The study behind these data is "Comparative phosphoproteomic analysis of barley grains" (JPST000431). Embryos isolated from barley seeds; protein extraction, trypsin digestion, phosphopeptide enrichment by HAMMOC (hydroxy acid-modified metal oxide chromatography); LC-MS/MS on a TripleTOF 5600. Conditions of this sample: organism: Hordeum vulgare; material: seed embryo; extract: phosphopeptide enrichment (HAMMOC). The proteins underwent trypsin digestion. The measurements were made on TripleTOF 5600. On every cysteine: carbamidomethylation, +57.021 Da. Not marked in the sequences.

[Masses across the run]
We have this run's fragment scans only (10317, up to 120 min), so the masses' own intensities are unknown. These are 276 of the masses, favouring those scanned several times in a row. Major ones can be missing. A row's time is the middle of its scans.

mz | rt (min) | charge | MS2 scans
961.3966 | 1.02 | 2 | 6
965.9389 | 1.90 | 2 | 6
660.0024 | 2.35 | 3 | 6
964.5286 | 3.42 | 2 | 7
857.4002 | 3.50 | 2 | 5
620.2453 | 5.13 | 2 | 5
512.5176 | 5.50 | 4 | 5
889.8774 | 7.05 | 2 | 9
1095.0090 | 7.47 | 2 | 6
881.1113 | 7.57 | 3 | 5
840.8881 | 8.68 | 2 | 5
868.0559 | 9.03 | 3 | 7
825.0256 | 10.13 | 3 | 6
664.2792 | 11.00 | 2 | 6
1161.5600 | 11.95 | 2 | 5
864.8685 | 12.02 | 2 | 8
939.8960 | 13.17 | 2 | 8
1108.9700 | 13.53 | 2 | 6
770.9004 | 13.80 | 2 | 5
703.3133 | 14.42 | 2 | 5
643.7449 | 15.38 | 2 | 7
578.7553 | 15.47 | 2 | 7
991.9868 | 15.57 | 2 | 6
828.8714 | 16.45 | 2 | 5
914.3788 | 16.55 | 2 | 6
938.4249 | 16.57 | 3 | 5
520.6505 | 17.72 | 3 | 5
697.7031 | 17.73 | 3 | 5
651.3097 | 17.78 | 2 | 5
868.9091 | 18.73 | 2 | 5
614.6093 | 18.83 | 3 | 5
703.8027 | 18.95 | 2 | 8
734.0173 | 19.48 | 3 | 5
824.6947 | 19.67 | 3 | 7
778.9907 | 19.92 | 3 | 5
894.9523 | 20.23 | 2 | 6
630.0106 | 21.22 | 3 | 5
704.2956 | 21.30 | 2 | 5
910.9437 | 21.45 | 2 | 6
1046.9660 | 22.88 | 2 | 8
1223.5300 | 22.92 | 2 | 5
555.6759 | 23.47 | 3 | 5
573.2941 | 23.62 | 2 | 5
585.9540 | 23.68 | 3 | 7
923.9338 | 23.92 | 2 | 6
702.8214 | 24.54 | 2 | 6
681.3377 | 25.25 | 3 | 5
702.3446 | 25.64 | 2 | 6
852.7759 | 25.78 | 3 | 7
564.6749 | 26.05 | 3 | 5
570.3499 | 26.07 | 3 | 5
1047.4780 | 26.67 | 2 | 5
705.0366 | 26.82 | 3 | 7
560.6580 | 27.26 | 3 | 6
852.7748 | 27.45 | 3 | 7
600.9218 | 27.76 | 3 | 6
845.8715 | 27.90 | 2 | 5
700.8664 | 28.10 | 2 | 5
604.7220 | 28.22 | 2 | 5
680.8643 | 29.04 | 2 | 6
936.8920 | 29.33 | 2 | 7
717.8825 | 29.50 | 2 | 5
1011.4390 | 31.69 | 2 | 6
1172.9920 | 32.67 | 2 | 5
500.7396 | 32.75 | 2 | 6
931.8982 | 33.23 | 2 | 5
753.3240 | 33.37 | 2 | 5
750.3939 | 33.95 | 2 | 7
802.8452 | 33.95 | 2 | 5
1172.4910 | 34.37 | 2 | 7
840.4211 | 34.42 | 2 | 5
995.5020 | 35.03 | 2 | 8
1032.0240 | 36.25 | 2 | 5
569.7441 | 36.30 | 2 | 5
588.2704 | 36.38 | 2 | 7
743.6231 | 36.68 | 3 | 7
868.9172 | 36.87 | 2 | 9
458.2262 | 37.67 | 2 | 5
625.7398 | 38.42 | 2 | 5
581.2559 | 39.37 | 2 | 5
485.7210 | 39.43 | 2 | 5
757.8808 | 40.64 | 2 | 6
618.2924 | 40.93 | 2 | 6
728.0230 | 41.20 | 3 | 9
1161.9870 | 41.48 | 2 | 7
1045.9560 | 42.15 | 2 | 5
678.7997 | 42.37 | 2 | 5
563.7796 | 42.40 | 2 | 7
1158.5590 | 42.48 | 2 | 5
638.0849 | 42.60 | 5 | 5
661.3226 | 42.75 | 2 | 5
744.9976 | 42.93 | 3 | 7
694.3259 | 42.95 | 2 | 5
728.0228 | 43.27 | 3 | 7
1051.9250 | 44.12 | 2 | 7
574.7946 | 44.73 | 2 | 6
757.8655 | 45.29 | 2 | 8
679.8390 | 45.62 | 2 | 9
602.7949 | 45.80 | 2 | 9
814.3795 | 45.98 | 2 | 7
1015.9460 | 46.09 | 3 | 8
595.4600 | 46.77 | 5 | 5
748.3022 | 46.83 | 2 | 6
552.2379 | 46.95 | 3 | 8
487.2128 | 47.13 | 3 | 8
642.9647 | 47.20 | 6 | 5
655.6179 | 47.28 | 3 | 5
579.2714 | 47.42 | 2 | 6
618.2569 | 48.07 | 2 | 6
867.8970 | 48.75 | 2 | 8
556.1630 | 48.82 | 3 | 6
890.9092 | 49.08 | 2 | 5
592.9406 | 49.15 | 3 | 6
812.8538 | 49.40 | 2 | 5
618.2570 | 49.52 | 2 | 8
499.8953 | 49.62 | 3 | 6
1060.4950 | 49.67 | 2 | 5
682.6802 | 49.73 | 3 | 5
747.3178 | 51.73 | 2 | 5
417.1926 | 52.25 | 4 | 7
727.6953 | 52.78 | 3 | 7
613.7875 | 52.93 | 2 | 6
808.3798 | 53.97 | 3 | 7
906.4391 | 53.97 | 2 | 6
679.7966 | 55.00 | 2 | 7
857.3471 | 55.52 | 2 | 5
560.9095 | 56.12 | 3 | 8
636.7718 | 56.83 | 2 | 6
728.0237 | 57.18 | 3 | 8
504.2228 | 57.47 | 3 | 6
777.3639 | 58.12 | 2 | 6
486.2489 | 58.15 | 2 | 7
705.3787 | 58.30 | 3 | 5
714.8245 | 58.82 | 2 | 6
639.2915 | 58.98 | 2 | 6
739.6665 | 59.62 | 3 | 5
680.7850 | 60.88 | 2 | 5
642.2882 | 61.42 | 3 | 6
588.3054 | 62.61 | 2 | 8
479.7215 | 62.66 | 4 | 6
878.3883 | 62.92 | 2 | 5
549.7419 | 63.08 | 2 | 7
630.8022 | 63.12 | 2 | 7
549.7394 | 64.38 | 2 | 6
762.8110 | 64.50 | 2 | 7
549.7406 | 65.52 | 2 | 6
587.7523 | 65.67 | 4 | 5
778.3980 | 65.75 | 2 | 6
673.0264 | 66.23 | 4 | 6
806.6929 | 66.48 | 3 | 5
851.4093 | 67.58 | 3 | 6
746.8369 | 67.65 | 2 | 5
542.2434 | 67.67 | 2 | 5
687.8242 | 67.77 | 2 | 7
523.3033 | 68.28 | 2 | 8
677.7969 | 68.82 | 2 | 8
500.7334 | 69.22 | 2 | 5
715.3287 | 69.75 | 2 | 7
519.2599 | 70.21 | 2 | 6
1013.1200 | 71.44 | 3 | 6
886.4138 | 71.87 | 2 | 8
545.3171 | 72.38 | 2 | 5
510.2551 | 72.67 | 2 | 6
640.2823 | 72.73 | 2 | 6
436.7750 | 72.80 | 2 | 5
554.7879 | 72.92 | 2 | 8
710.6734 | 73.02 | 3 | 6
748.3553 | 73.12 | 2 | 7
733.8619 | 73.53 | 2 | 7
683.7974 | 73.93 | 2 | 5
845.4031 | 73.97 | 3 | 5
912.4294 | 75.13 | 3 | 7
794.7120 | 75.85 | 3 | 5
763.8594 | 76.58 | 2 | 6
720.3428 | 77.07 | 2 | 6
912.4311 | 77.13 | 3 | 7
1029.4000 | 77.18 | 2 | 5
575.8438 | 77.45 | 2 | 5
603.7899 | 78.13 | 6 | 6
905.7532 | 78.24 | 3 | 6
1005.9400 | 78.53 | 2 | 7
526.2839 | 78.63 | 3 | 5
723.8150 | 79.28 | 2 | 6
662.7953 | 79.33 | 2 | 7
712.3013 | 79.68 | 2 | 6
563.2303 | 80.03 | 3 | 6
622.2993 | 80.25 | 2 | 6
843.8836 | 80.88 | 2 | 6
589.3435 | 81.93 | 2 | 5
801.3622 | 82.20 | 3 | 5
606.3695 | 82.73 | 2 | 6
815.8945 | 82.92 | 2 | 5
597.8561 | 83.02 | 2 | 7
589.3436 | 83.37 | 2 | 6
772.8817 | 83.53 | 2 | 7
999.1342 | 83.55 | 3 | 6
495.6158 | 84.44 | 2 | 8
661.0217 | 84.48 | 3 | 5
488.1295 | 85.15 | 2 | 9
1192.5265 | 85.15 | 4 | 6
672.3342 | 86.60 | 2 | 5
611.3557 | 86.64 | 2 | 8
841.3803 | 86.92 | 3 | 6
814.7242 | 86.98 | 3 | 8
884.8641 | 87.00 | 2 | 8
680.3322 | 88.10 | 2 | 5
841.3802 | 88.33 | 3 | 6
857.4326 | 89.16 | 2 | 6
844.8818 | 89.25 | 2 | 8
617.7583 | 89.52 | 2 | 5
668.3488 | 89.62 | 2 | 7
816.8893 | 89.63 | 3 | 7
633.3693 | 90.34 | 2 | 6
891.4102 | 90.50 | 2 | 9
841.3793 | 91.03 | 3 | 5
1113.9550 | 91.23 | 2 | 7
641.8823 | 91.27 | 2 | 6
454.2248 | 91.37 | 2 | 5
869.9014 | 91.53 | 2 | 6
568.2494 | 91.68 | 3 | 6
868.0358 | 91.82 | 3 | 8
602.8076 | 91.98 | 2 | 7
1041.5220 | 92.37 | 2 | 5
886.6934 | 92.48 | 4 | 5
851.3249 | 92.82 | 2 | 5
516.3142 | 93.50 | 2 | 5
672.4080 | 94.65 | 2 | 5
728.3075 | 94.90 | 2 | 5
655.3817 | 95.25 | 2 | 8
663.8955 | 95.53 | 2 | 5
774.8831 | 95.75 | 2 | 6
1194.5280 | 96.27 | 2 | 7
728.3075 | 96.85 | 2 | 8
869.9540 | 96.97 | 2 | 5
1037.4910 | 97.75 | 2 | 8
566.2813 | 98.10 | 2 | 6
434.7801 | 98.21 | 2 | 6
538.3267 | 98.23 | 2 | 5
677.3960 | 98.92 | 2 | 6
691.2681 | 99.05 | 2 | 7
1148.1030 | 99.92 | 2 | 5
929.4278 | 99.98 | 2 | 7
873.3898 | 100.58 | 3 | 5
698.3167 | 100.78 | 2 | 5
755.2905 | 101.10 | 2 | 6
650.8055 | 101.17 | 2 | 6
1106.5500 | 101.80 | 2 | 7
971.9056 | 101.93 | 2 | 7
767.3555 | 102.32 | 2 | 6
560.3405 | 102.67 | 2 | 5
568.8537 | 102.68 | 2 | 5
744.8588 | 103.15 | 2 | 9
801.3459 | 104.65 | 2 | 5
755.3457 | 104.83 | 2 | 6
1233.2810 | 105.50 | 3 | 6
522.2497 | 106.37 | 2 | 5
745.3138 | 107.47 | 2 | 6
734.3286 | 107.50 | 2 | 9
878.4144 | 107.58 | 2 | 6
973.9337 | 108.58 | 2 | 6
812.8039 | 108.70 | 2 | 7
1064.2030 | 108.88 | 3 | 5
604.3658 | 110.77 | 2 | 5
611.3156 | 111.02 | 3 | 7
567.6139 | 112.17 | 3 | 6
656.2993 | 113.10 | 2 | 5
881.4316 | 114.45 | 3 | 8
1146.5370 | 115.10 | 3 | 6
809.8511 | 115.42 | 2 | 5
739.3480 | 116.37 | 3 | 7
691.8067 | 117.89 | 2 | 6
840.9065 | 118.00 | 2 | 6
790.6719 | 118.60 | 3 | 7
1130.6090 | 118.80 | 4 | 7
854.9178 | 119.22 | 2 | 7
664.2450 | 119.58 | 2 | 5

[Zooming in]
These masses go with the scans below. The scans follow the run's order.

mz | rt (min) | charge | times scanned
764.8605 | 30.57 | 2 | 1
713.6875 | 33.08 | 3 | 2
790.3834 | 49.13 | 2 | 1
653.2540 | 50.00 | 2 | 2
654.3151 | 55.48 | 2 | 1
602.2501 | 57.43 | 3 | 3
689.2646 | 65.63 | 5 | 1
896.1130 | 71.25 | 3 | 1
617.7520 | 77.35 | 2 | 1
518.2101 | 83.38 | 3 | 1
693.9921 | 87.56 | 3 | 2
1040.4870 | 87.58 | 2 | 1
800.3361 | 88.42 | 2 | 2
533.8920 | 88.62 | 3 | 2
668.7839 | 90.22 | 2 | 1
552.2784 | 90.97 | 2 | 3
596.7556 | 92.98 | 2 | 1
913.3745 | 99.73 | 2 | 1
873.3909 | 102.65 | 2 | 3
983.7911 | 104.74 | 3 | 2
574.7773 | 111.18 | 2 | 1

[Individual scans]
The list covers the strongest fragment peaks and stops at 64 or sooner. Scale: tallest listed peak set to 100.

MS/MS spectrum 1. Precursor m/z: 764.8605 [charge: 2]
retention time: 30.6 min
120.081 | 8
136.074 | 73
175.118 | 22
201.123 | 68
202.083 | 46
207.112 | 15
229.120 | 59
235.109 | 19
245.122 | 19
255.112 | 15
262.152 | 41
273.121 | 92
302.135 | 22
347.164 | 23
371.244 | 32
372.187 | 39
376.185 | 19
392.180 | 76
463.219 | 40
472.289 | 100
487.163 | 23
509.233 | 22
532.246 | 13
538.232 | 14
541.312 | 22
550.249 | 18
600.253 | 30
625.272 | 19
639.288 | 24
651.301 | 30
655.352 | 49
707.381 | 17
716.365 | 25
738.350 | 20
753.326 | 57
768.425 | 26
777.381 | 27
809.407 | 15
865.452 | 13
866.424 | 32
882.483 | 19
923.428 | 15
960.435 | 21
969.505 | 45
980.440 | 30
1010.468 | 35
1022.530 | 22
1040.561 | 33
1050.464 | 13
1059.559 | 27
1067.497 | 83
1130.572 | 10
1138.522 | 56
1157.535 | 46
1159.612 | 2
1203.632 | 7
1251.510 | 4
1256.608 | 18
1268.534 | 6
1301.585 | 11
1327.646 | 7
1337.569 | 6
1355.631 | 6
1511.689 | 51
Rank 1: NSAVFSNALSS[Phospho]PVR
Reliability: 90%
Could also be: NSAVFSNALS[Phospho]SPVR (10%)
Matched peaks, assuming the first: 120.08 -> immonium F; 175.12 -> y1; 202.08 -> b2; 245.12 -> a3; 255.11 -> b3-H2O; 273.12 -> b3; 371.24 -> y3; 372.19 -> b4; 538.23 -> y4; 625.27 -> y5; 738.35 -> y6; 809.41 -> y7; 923.43 -> y8; 1010.47 -> y9; 1059.56 -> y10-H3PO4; 1157.54 -> y10; 1256.61 -> y11; 1327.65 -> y12; 1337.57 -> b13-NH3

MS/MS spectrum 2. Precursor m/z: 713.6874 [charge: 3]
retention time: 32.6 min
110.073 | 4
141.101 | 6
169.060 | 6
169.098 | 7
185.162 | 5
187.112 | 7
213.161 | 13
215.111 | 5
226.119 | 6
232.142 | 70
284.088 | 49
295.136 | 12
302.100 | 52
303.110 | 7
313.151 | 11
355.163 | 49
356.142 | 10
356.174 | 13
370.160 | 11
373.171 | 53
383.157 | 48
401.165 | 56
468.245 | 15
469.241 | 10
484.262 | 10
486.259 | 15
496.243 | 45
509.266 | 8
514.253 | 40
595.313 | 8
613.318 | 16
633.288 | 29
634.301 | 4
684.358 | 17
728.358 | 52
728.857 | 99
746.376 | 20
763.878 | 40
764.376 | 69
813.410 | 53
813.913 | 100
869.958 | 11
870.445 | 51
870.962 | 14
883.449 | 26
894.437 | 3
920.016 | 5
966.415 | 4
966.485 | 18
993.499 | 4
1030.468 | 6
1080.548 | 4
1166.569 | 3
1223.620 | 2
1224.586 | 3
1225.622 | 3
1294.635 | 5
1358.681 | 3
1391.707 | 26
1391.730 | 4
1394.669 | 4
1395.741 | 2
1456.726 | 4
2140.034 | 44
Rank 1: EGDVIVAPAGSIM[Oxidation]HLANTDGR
Reliability: 99%
Matched peaks: 110.07 -> immonium H; 141.10 -> internal-AP-CO; 169.06 -> b2-H2O; 169.10 -> internal-AP; 213.16 -> internal-VI; 215.11 -> y2-NH3; 226.12 -> internal-PAG; 232.14 -> y2; 284.09 -> b3-H2O; 302.10 -> b3; 313.15 -> internal-PAGS; 373.17 -> a4; 383.16 -> b4-H2O; 401.17 -> b4; 486.26 -> a5; 496.24 -> b5-H2O; 514.25 -> b5; 595.31 -> b6-H2O; 613.32 -> b6; 633.29 -> y6; 684.36 -> b7; 728.36 -> y14++; 746.38 -> y7; 763.88 -> y15++; 764.38 -> y15++ iso1; 813.41 -> y16++; 813.91 -> y16++ iso1; 869.96 -> y17++; 883.45 -> y8; 966.49 -> y9-CH4SO; 1030.47 -> y9; 1223.62 -> y12-CH4SO; 1391.71 -> y14-CH4SO

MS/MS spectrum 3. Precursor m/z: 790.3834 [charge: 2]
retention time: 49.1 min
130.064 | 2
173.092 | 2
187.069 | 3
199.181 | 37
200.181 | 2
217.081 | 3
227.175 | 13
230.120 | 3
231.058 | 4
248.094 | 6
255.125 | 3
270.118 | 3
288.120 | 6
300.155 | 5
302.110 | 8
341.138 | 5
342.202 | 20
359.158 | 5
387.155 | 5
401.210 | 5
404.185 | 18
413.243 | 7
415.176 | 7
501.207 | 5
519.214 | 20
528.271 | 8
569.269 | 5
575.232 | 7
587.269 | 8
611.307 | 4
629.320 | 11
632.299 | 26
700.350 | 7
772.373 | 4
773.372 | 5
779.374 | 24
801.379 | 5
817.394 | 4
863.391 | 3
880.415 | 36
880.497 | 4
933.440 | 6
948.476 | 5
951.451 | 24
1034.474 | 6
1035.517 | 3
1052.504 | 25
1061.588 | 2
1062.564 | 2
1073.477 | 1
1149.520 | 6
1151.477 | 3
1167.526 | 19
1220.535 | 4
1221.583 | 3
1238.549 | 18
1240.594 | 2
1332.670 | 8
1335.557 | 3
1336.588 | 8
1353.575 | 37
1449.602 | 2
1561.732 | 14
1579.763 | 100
Rank 1: LIDADTATFLDRND
Reliability: 99%
Matched peaks: 173.09 -> internal-TA; 199.18 -> a2; 217.08 -> internal-DT; 227.18 -> b2; 231.06 -> y2-NH3; 288.12 -> internal-ADT; 300.16 -> internal-IDA; 342.20 -> b3; 359.16 -> internal-ADTA; 387.16 -> y3-NH3; 404.19 -> y3; 413.24 -> b4; 501.21 -> y4-H2O; 519.21 -> y4; 528.27 -> b5; 611.31 -> b6-H2O; 629.32 -> b6; 632.30 -> y5; 700.35 -> b7; 779.37 -> y6; 863.39 -> y7-NH3; 880.42 -> y7; 933.44 -> y8-H2O; 948.48 -> b9; 951.45 -> y8; 1034.47 -> y9-H2O; 1052.50 -> y9; 1149.52 -> y10-H2O; 1167.53 -> y10; 1220.54 -> y11-H2O; 1238.55 -> y11; 1332.67 -> b12; 1335.56 -> y12-H2O; 1336.59 -> y12-NH3; 1353.58 -> y12; 1579.76 -> precursor

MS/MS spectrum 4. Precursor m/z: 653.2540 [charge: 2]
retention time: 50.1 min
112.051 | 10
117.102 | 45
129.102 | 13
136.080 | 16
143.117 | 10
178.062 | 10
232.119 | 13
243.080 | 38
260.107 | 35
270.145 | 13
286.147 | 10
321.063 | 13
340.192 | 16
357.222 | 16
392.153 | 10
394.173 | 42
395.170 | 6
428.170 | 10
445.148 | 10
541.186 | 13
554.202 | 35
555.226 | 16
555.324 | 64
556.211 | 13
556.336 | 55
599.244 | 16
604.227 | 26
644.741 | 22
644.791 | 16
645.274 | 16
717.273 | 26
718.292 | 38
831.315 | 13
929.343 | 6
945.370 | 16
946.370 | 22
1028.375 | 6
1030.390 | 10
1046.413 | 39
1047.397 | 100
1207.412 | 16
Rank 1: VCTNNYCCSK
Reliability: 99%
Matched peaks: 129.10 -> y1-H2O; 260.11 -> b2; 394.17 -> y3; 554.20 -> y4; 644.74 -> precursor-NH3++; 717.27 -> y5; 831.32 -> y6; 945.37 -> y7; 1028.38 -> y8-H2O; 1046.41 -> y8

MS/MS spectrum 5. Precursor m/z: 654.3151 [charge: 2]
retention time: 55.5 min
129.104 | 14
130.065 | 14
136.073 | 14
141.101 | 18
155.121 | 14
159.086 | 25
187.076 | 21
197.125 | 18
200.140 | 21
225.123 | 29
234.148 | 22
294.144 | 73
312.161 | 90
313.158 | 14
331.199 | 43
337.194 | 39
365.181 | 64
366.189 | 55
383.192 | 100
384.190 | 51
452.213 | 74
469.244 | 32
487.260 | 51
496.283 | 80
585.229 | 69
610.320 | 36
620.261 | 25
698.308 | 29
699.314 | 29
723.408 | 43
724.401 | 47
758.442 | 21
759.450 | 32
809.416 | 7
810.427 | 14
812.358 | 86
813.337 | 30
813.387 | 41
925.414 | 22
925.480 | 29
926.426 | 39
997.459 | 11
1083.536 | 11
Rank 1: [Gln->pyro-Glu]-QISALNISS[Phospho]PSK
Reliability: 90%
Could also be: [Gln->pyro-Glu]-QISALNIS[Phospho]SPSK (5%)
Matched peaks, assuming the first: 129.10 -> y1-H2O; 197.13 -> a2; 225.12 -> b2; 234.15 -> y2; 294.14 -> b3-H2O; 312.16 -> b3; 331.20 -> y3; 365.18 -> b4-H2O; 383.19 -> b4; 487.26 -> y5-H3PO4; 496.28 -> b5; 585.23 -> y5; 610.32 -> b6; 698.31 -> y6; 723.41 -> b7; 810.43 -> b8; 812.36 -> y7

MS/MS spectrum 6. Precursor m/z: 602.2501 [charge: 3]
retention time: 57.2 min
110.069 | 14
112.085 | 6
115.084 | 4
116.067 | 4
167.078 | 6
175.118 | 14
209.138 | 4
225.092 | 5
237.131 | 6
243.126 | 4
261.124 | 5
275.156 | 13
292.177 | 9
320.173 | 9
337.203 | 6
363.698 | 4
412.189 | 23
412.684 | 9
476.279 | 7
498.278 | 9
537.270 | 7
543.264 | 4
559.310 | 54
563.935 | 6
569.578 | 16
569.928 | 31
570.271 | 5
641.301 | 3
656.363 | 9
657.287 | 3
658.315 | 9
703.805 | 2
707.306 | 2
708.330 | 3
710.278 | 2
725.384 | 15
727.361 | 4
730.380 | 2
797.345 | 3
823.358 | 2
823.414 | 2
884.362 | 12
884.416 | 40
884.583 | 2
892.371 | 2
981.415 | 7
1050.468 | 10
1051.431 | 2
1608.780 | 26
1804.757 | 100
Rank 1: RYRT[Phospho]PS[Phospho]PECSHVR
Reliability: 99%
Matched peaks: 110.07 -> immonium H; 175.12 -> y1; 292.18 -> a2; 320.17 -> b2; 412.19 -> b6-H3PO4++; 476.28 -> b3; 498.28 -> y4; 559.31 -> b4-H3PO4; 656.36 -> b5-H3PO4; 657.29 -> b4; 658.32 -> y5; 823.36 -> b6-H3PO4; 884.42 -> y7; 1050.47 -> y9-H3PO4

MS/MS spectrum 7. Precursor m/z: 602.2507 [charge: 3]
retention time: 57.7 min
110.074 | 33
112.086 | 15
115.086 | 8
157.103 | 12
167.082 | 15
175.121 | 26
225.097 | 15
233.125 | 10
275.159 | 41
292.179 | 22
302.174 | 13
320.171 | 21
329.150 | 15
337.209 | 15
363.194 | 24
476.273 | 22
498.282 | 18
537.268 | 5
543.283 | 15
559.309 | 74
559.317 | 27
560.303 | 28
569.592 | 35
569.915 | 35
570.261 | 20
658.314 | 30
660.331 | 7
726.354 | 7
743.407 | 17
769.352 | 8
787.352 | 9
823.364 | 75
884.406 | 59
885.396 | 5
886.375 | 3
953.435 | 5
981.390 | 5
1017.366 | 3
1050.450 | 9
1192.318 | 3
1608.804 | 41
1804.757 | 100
The same precursor as scan 6 and at about the same time. The peaks in common include scan 6's b2, b3, y1, y4, y5 and y7.
Rank 1: RYRT[Phospho]PS[Phospho]PECSHVR
Reliability: 99%
Matched peaks: 110.07 -> immonium H; 112.09 -> immonium R-NH3; 175.12 -> y1; 225.10 -> internal-SH; 292.18 -> a2; 320.17 -> b2; 329.15 -> b4++; 476.27 -> b3; 498.28 -> y4; 559.31 -> b4-H3PO4; 569.59 -> precursor-H3PO4+++; 658.31 -> y5; 769.35 -> y6-H2O; 787.35 -> y6; 823.36 -> b6-H3PO4; 884.41 -> y7; 953.44 -> y8-H3PO4

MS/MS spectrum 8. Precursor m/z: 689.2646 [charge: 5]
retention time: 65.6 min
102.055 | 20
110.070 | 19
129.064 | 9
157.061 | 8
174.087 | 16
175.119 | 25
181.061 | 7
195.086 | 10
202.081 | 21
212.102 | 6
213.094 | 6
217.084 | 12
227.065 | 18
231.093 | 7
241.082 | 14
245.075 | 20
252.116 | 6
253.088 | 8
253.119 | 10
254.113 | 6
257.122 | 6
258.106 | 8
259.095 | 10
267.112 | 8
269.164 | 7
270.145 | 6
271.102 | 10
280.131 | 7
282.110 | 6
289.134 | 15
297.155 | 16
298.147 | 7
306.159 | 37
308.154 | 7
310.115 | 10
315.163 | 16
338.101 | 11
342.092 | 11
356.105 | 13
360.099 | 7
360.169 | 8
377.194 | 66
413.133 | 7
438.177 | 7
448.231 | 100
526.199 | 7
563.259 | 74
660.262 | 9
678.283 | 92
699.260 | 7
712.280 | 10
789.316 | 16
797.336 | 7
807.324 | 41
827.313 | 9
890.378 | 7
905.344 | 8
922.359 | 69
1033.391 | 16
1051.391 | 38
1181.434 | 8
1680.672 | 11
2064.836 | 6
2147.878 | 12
Rank 1: NSIAGHGHDHDHGQDTGGSNS[Phospho]TEEDEDDAAMR
Reliability: 30%
Could also be: NSIAGHGHDHDHGQDTGGS[Phospho]NSTEEDEDDAAMR (30%); NSIAGHGHDHDHGQDT[Phospho]GGSNSTEEDEDDAAMR (15%); NSIAGHGHDHDHGQDTGGSNST[Phospho]EEDEDDAAMR (10%)
Matched peaks, assuming the first: 102.06 -> immonium E; 110.07 -> immonium H; 129.06 -> internal-AG; 174.09 -> a2; 175.12 -> y1; 195.09 -> internal-GH; 202.08 -> b2; 227.07 -> internal-ED-H2O; 245.08 -> internal-ED; 258.11 -> internal-DAA; 289.13 -> y2-NH3; 297.16 -> b3-H2O; 306.16 -> y2; 310.12 -> internal-GHD; 315.16 -> b3; 342.09 -> internal-DED-H2O; 360.10 -> internal-DED; 360.17 -> y3-NH3; 377.19 -> y3; 448.23 -> y4; 526.20 -> y9++; 563.26 -> y5; 678.28 -> y6; 789.32 -> y7-H2O; 807.32 -> y7; 922.36 -> y8; 1033.39 -> y9-H2O; 1051.39 -> y9

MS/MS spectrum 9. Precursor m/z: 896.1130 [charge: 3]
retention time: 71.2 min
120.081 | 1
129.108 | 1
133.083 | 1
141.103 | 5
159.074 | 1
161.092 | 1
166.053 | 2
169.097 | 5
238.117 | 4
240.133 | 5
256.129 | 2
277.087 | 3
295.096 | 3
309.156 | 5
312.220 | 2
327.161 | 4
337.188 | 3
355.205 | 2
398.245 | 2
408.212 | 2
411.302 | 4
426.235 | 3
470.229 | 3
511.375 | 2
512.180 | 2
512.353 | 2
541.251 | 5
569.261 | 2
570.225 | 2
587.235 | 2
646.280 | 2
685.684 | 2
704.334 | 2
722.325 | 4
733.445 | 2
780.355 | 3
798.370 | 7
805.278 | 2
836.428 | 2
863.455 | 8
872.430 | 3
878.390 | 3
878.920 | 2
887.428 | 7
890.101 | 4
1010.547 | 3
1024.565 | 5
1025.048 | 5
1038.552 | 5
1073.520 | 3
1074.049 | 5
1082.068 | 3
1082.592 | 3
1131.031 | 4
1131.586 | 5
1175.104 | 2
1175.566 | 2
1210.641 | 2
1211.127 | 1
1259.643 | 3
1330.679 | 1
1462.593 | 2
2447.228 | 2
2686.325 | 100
Rank 1: APASVDPILENAFRS[Phospho]PAHGESTLVK
Reliability: 85%
Could also be: none of these (15%)
Matched peaks: 120.08 -> immonium F; 141.10 -> a2; 169.10 -> b2; 238.12 -> internal-PAS-H2O; 240.13 -> b3; 256.13 -> internal-PAS; 309.16 -> b4-H2O; 327.16 -> b4; 426.24 -> b5; 541.25 -> b6; 863.46 -> precursor-H3PO4+++; 872.43 -> y24+++; 890.10 -> precursor-H2O+++; 1024.57 -> y19-H3PO4++; 1038.55 -> y10; 1073.52 -> y19++; 1082.07 -> y20-H3PO4++; 1131.03 -> y20++; 1131.59 -> y21-H3PO4++; 1175.10 -> y22-H3PO4++; 1210.64 -> y23-H3PO4++; 1259.64 -> y23++; 2447.23 -> y22; 2686.33 -> precursor

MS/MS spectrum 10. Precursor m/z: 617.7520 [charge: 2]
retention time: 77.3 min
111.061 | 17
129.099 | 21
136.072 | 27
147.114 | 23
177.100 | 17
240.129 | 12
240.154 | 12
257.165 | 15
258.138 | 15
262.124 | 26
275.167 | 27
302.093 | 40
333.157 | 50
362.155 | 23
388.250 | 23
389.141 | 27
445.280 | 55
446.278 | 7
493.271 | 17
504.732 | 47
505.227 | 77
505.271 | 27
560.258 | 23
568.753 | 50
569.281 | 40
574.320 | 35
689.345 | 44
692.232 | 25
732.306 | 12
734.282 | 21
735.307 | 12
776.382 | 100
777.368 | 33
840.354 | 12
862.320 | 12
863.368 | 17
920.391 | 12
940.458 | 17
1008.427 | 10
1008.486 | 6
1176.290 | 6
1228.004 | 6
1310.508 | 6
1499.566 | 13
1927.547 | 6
Rank 1: AGS[Phospho]YSDEGLQK
Reliability: 98%
Matched peaks: 147.11 -> y1; 275.17 -> y2; 388.25 -> y3; 445.28 -> y4; 504.73 -> y9-H3PO4++; 568.75 -> precursor-H3PO4++; 574.32 -> y5; 689.35 -> y6; 776.38 -> y7

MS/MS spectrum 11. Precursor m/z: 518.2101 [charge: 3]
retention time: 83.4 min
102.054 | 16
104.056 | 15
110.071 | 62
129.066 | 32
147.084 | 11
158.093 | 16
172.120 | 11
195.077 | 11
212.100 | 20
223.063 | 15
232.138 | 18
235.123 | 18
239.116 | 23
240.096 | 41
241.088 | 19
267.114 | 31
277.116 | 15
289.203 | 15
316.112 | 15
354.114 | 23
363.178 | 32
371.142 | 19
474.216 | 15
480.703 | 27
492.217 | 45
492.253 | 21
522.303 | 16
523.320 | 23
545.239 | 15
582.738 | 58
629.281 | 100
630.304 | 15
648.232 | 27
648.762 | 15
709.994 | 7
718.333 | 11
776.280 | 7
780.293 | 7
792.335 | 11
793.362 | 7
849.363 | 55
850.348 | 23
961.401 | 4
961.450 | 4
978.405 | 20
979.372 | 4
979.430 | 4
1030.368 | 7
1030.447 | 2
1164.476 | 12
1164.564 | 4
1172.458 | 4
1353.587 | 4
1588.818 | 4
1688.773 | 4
Rank 1: EQMGEEGYHEMGR
Reliability: 99%
Matched peaks: 102.05 -> a1; 110.07 -> immonium H; 158.09 -> y1-NH3; 232.14 -> y2; 240.10 -> b2-H2O; 316.11 -> internal-GEE; 363.18 -> y3; 371.14 -> b3-H2O; 474.22 -> y4-H2O; 480.70 -> y8-H2O++; 492.22 -> y4; 582.74 -> y10++; 629.28 -> y5; 792.34 -> y6; 849.36 -> y7; 978.41 -> y8; 1164.48 -> y10

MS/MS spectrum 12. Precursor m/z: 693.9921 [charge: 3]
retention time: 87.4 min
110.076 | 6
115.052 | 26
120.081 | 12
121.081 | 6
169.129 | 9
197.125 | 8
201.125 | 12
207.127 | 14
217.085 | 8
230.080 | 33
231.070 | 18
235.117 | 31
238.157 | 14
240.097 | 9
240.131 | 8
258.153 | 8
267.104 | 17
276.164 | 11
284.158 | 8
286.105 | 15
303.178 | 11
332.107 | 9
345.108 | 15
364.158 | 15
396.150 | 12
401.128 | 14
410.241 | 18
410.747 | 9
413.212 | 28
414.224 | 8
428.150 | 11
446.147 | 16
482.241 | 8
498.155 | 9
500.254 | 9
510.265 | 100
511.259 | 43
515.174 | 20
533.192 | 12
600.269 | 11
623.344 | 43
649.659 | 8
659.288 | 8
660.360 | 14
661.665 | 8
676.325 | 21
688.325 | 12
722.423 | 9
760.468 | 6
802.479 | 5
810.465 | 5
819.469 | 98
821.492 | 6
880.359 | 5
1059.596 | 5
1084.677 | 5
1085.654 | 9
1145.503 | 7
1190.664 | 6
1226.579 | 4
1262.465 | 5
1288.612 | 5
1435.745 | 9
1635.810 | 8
Rank 1: GGDDTSIFSTS[Phospho]LPVLPHEK
Reliability: 30%
Could also be: GGDDTSIFS[Phospho]TSLPVLPHEK (30%); GGDDTSIFST[Phospho]SLPVLPHEK (25%); GGDDTS[Phospho]IFSTSLPVLPHEK (5%)
Matched peaks, assuming the first: 115.05 -> b2; 120.08 -> immonium F; 230.08 -> b3; 235.12 -> internal-PH; 303.18 -> y5-H2O++; 332.11 -> internal-DDT; 345.11 -> b4; 410.24 -> y7++; 413.21 -> y3; 446.15 -> b5; 510.27 -> y4; 515.17 -> b6-H2O; 533.19 -> b6; 623.34 -> y5; 688.33 -> precursor-NH3+++; 722.42 -> y6; 819.47 -> y7; 880.36 -> b9

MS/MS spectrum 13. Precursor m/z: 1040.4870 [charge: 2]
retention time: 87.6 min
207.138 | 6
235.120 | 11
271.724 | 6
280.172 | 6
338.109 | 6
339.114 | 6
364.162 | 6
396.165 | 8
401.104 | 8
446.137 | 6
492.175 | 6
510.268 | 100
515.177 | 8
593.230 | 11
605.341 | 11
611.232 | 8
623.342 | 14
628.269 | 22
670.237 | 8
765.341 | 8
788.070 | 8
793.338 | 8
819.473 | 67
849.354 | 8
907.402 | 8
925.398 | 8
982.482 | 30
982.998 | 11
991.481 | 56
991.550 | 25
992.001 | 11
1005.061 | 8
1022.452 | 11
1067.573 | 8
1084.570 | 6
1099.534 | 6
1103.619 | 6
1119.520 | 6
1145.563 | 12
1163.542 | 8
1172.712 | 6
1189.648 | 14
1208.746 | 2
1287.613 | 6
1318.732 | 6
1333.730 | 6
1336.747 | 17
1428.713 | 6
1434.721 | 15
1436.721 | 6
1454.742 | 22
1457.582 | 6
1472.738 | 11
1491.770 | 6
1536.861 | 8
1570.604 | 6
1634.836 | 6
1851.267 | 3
Rank 1: GGDDTSIFSTS[Phospho]LPVLPHEK
Reliability: 40%
Could also be: GGDDTSIFS[Phospho]TSLPVLPHEK (25%); GGDDTSIFST[Phospho]SLPVLPHEK (25%)
Matched peaks, assuming the first: 235.12 -> internal-PH; 364.16 -> internal-PHE; 510.27 -> y4; 515.18 -> b6-H2O; 605.34 -> y5-H2O; 623.34 -> y5; 628.27 -> b7-H2O; 765.34 -> a8; 793.34 -> b8; 819.47 -> y7; 991.48 -> precursor-H3PO4++; 1099.53 -> y9; 1163.54 -> b12-H3PO4; 1189.65 -> y11-H3PO4; 1287.61 -> y11; 1336.75 -> y12-H3PO4; 1434.72 -> y12; 1472.74 -> b15-H3PO4; 1536.86 -> y14-H3PO4; 1634.84 -> y14

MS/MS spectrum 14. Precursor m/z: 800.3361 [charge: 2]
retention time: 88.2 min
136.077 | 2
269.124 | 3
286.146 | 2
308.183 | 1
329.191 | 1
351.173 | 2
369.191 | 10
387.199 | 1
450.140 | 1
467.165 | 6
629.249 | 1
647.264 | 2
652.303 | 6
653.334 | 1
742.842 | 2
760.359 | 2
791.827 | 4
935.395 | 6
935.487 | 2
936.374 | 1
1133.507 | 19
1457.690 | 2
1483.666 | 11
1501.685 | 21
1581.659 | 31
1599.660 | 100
Rank 1: ERT[Phospho]PTPGEYCGPR
Reliability: 85%
Could also be: ERTPT[Phospho]PGEYCGPR (5%)
Matched peaks, assuming the first: 136.08 -> immonium Y; 269.12 -> b2-NH3; 286.15 -> b2; 329.19 -> y3; 369.19 -> b3-H3PO4; 450.14 -> b3-NH3; 467.17 -> b3; 647.26 -> b5-H2O; 791.83 -> precursor-NH3++; 935.40 -> y8; 1133.51 -> y10; 1599.66 -> precursor

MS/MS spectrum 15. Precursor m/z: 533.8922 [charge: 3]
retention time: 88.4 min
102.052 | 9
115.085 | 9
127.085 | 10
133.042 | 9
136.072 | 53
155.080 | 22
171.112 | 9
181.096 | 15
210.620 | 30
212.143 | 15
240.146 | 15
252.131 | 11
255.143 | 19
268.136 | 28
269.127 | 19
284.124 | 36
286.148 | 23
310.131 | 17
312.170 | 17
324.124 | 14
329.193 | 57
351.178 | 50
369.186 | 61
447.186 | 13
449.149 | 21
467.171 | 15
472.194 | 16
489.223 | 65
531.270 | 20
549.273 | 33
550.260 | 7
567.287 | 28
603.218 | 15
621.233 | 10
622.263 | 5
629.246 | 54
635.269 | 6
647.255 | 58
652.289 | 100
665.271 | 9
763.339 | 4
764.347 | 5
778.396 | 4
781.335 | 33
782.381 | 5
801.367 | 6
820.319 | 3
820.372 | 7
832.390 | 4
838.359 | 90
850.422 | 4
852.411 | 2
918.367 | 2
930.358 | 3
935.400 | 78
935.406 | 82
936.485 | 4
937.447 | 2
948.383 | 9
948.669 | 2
Same neutral mass as scan 14, at another charge and at about the same time. Recurring here: that scan's b2, b3, y3 and y8.
Rank 1: ERT[Phospho]PTPGEYCGPR
Reliability: 98%
Matched peaks: 127.09 -> internal-PG-CO; 133.04 -> immonium C(cam); 155.08 -> internal-PG; 255.14 -> y2-NH3; 268.14 -> b2-H2O; 269.13 -> b2-NH3; 284.12 -> internal-PGE; 286.15 -> b2; 312.17 -> y3-NH3; 329.19 -> y3; 369.19 -> b3-H3PO4; 447.19 -> internal-PGEY; 449.15 -> b3-H2O; 467.17 -> b3; 472.19 -> y4-NH3; 489.22 -> y4; 567.29 -> b5-H3PO4; 635.27 -> y5-NH3; 647.26 -> b5-H2O; 652.29 -> y5; 665.27 -> b5; 781.34 -> y6; 838.36 -> y7; 850.42 -> b8-H3PO4; 918.37 -> y8-NH3; 930.36 -> b8-H2O; 935.41 -> y8; 948.38 -> b8

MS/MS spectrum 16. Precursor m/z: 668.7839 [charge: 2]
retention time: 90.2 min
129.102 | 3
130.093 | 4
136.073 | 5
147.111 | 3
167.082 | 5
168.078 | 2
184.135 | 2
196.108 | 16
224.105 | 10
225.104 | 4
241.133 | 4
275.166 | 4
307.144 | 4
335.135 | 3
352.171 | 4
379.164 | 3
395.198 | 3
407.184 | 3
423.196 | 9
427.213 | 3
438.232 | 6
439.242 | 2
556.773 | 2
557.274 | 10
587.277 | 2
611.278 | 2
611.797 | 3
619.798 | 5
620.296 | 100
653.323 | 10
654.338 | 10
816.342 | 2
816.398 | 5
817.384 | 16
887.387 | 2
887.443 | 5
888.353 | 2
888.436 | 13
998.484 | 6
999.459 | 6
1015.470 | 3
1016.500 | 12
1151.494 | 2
Rank 1: GS[Phospho]PQAYTNYGAK
Reliability: 99%
Matched peaks: 129.10 -> y1-H2O; 136.07 -> immonium Y; 147.11 -> y1; 224.11 -> b3-H3PO4; 275.17 -> y3; 335.14 -> internal-NYG; 423.20 -> b5-H3PO4; 438.23 -> y4; 556.77 -> y10++; 619.80 -> precursor-H3PO4++; 653.32 -> y6; 816.40 -> y7; 887.44 -> y8; 1015.47 -> y9

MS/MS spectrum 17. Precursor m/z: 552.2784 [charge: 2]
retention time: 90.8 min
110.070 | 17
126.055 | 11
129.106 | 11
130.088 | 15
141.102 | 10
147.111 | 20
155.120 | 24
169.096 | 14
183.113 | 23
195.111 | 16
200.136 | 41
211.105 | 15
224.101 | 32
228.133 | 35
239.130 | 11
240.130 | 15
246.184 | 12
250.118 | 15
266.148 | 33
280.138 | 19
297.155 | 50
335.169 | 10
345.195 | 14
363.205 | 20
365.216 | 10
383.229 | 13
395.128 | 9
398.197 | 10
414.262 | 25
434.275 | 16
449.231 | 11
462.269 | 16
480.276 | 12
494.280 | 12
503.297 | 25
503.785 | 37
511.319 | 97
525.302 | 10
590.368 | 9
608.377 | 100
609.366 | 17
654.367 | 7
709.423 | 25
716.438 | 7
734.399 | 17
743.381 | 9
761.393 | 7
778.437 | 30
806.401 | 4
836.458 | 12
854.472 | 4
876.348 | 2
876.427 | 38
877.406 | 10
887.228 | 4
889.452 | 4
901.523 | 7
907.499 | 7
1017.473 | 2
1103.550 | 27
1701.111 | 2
Rank 1: NLS[Phospho]TPPPAVK
Reliability: 99%
Matched peaks: 130.09 -> y1-NH3; 141.10 -> internal-PA-CO; 147.11 -> y1; 169.10 -> internal-PA; 195.11 -> internal-PP; 200.14 -> a2; 211.11 -> b2-NH3; 228.13 -> b2; 246.18 -> y2; 266.15 -> internal-PPA; 297.16 -> b3-H3PO4; 365.22 -> internal-PPAV; 395.13 -> b3; 398.20 -> b4-H3PO4; 462.27 -> internal-PPPAV; 503.30 -> precursor-H3PO4++; 511.32 -> y5; 608.38 -> y6; 709.42 -> y7; 778.44 -> y8-H3PO4; 876.43 -> y8; 1103.55 -> precursor

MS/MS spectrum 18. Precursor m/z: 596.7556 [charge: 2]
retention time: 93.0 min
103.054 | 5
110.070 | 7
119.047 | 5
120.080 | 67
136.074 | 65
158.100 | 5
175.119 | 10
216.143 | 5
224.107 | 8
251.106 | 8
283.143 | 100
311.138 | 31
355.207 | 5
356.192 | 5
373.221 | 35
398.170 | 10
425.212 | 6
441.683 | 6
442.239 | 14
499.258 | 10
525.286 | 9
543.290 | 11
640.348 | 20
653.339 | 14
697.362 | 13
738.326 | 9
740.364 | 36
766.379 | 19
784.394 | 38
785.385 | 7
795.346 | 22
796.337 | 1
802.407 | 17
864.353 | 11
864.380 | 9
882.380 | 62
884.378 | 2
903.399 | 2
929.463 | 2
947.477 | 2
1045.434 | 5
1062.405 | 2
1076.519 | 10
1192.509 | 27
Rank 1: FYSGPTS[Phospho]PTR
Reliability: 98%
Matched peaks: 120.08 -> immonium F; 136.07 -> immonium Y; 175.12 -> y1; 283.14 -> a2; 311.14 -> b2; 355.21 -> y3-H2O; 356.19 -> y3-NH3; 373.22 -> y3; 398.17 -> b3; 441.68 -> y8++; 442.24 -> y4-H3PO4; 543.29 -> y5-H3PO4; 640.35 -> y6-H3PO4; 697.36 -> y7-H3PO4; 738.33 -> y6; 784.39 -> y8-H3PO4; 795.35 -> y7; 864.35 -> y8-H2O; 882.38 -> y8; 1045.43 -> y9; 1192.51 -> precursor

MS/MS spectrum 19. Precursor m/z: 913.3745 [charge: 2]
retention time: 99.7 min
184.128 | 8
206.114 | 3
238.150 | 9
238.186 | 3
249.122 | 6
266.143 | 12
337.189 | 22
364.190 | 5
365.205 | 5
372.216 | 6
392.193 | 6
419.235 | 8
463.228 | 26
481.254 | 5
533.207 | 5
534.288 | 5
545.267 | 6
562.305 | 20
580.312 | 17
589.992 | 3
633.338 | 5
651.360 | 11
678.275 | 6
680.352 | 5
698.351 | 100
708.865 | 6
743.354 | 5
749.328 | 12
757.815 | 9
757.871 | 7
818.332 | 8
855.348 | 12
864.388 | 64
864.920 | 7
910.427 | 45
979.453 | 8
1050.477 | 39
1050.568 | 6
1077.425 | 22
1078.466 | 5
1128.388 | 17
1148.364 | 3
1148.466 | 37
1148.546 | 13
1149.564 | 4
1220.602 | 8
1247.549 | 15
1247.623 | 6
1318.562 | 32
Rank 1: GSS[Phospho]PVAVAS[Phospho]PDPGGDAGPK
Reliability: 75%
Could also be: GS[Phospho]SPVAVAS[Phospho]PDPGGDAGPK (15%)
Matched peaks, assuming the first: 580.31 -> b7-H3PO4; 678.28 -> b7; 698.35 -> y8; 708.87 -> y16-H3PO4++; 749.33 -> b8; 818.33 -> b9-H3PO4; 864.39 -> precursor-H3PO4++; 910.43 -> y10; 979.45 -> y11-H3PO4; 1050.48 -> y12-H3PO4; 1077.43 -> y11; 1128.39 -> b11; 1148.47 -> y12; 1149.56 -> y13-H3PO4; 1220.60 -> y14-H3PO4; 1247.55 -> y13; 1318.56 -> y14

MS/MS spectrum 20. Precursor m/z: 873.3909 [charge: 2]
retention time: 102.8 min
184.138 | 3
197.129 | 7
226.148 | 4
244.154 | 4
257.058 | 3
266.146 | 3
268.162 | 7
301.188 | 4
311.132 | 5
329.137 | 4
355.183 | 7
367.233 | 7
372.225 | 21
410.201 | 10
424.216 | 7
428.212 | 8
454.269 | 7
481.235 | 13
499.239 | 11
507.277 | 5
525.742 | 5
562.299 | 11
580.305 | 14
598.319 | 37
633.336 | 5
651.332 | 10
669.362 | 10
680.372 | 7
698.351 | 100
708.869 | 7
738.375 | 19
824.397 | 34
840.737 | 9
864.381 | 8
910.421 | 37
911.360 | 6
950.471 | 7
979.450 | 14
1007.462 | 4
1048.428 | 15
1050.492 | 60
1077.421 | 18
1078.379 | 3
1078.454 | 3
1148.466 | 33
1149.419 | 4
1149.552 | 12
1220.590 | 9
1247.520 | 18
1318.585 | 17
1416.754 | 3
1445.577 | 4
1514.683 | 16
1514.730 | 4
Rank 1: GSSPVAVAS[Phospho]PDPGGDAGPK
Reliability: 99%
Matched peaks: 197.13 -> internal-PV; 301.19 -> y3; 311.13 -> b4-H2O; 367.23 -> internal-PVAV; 372.23 -> y4; 410.20 -> b5-H2O; 428.21 -> b5; 481.24 -> b6-H2O; 525.74 -> y12-H3PO4++; 580.31 -> b7-H2O; 598.32 -> b7; 669.36 -> b8; 698.35 -> y8; 708.87 -> y16-H3PO4++; 738.38 -> b9-H3PO4; 824.40 -> precursor-H3PO4++; 864.38 -> precursor-H2O++; 910.42 -> y10; 950.47 -> b11-H3PO4; 979.45 -> y11-H3PO4; 1048.43 -> b11; 1050.49 -> y12-H3PO4; 1077.42 -> y11; 1148.47 -> y12; 1149.55 -> y13-H3PO4; 1220.59 -> y14-H3PO4; 1247.52 -> y13; 1318.59 -> y14; 1445.58 -> b16; 1514.68 -> y16

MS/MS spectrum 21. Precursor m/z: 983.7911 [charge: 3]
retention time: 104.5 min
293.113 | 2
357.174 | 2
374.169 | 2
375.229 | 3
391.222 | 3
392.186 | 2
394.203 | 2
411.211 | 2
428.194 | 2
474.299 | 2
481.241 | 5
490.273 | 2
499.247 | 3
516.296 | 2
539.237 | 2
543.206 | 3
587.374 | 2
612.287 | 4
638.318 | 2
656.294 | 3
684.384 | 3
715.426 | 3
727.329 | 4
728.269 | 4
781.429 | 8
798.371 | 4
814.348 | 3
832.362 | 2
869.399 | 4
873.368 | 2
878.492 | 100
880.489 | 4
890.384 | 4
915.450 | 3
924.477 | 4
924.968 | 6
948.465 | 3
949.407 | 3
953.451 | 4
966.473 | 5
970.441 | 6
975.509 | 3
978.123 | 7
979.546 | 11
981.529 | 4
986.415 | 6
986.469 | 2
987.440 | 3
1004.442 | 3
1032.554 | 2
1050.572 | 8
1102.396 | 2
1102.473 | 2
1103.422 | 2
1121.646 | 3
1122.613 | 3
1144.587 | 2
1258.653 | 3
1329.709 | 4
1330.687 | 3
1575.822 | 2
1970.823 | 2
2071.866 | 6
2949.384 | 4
Rank 1: S[Phospho]SSLAAMCTLPGASDDLAAATPPPAPLMR
Reliability: 40%
Could also be: SSS[Phospho]LAAMCTLPGASDDLAAATPPPAPLMR (20%); SS[Phospho]SLAAMCTLPGASDDLAAATPPPAPLMR (20%); none of these (20%)
Matched peaks, assuming the first: 357.17 -> b4-H3PO4; 391.22 -> y7++; 490.27 -> y9++; 499.25 -> b6-H3PO4; 516.30 -> y4; 543.21 -> internal-PGASDD; 684.38 -> y6; 728.27 -> b7; 781.43 -> y7; 878.49 -> y8; 924.48 -> y19++; 978.12 -> precursor-NH3+++; 979.55 -> y9; 1004.44 -> b10-H3PO4; 1032.55 -> y10-H2O; 1050.57 -> y10; 1970.82 -> b20; 2071.87 -> b21

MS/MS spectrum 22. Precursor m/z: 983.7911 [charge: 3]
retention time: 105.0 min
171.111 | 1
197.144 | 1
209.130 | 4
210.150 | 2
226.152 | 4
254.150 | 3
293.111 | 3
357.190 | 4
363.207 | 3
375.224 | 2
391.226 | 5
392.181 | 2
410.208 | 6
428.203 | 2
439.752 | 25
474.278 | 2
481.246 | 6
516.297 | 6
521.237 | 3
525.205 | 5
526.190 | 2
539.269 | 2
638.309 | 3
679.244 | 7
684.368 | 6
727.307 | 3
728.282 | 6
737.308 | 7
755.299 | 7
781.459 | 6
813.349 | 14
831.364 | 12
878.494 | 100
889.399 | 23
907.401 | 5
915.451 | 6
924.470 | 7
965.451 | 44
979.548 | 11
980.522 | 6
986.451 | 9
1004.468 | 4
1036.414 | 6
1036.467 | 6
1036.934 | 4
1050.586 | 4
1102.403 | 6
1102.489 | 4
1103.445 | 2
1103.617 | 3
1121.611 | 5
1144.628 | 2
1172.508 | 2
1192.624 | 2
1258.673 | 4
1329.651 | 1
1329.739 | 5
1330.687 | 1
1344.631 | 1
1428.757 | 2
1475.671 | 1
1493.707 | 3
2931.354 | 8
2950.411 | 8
Rank 1: S[Phospho]SSLAAMCTLPGASDDLAAATPPPAPLMR
Reliability: 60%
Could also be: SSS[Phospho]LAAMCTLPGASDDLAAATPPPAPLMR (20%); SS[Phospho]SLAAMCTLPGASDDLAAATPPPAPLMR (10%)
Matched peaks, assuming the first: 363.21 -> internal-PPPA; 391.23 -> y7++; 439.75 -> y8++; 516.30 -> y4; 526.19 -> b5; 728.28 -> b7; 878.49 -> y8; 915.45 -> y19-H2O++; 924.47 -> y19++; 979.55 -> y9; 1004.47 -> b10-H3PO4; 1050.59 -> y10; 1103.62 -> y11-H2O; 1121.61 -> y11

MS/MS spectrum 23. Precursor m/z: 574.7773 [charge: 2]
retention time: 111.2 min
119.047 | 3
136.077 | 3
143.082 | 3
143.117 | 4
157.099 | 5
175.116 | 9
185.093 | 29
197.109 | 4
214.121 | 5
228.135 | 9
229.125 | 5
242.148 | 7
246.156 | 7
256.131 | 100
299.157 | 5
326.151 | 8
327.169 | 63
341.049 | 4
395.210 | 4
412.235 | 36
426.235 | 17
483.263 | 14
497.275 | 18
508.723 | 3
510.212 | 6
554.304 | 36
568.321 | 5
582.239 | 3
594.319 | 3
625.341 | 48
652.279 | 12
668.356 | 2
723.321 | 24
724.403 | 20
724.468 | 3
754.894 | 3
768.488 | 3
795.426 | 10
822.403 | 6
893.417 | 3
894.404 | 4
Rank 1: [Acetyl]-AAAAVAAAPS[Phospho]AR
Reliability: 99%
Matched peaks: 143.08 -> internal-AA; 157.10 -> a2; 175.12 -> y1; 185.09 -> b2; 214.12 -> internal-AAA; 228.14 -> a3; 246.16 -> y2; 256.13 -> b3; 327.17 -> b4; 412.24 -> y4-H3PO4; 426.24 -> b5; 483.26 -> y5-H3PO4; 497.28 -> b6; 510.21 -> y4; 554.30 -> y6-H3PO4; 625.34 -> y7-H3PO4; 652.28 -> y6; 723.32 -> y7; 724.40 -> y8-H3PO4; 822.40 -> y8; 893.42 -> y9

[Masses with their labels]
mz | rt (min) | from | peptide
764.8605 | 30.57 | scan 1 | NSAVFSNALSS[Phospho]PVR (site uncertain)
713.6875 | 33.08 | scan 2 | EGDVIVAPAGSIM[Oxidation]HLANTDGR
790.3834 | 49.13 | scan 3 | LIDADTATFLDRND
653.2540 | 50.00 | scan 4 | VCTNNYCCSK
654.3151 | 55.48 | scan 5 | [Gln->pyro-Glu]-QISALNISS[Phospho]PSK (site uncertain)
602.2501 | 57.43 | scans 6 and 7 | RYRT[Phospho]PS[Phospho]PECSHVR
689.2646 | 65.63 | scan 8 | NSIAGHGHDHDHGQDTGGSNS[Phospho]TEEDEDDAAMR (site uncertain)
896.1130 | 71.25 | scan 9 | APASVDPILENAFRS[Phospho]PAHGESTLVK
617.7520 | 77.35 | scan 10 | AGS[Phospho]YSDEGLQK
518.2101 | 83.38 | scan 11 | EQMGEEGYHEMGR
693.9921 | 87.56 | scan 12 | GGDDTSIFSTS[Phospho]LPVLPHEK (site uncertain)
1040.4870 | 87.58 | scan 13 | GGDDTSIFSTS[Phospho]LPVLPHEK (site uncertain)
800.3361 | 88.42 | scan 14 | ERT[Phospho]PTPGEYCGPR (site uncertain)
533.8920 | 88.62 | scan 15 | ERT[Phospho]PTPGEYCGPR
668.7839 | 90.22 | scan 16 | GS[Phospho]PQAYTNYGAK
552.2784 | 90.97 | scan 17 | NLS[Phospho]TPPPAVK
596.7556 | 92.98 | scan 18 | FYSGPTS[Phospho]PTR
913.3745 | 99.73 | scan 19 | GSS[Phospho]PVAVAS[Phospho]PDPGGDAGPK (site uncertain)
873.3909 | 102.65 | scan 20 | GSSPVAVAS[Phospho]PDPGGDAGPK
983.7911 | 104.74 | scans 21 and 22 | S[Phospho]SSLAAMCTLPGASDDLAAATPPPAPLMR (site uncertain)
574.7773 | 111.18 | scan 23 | [Acetyl]-AAAAVAAAPS[Phospho]AR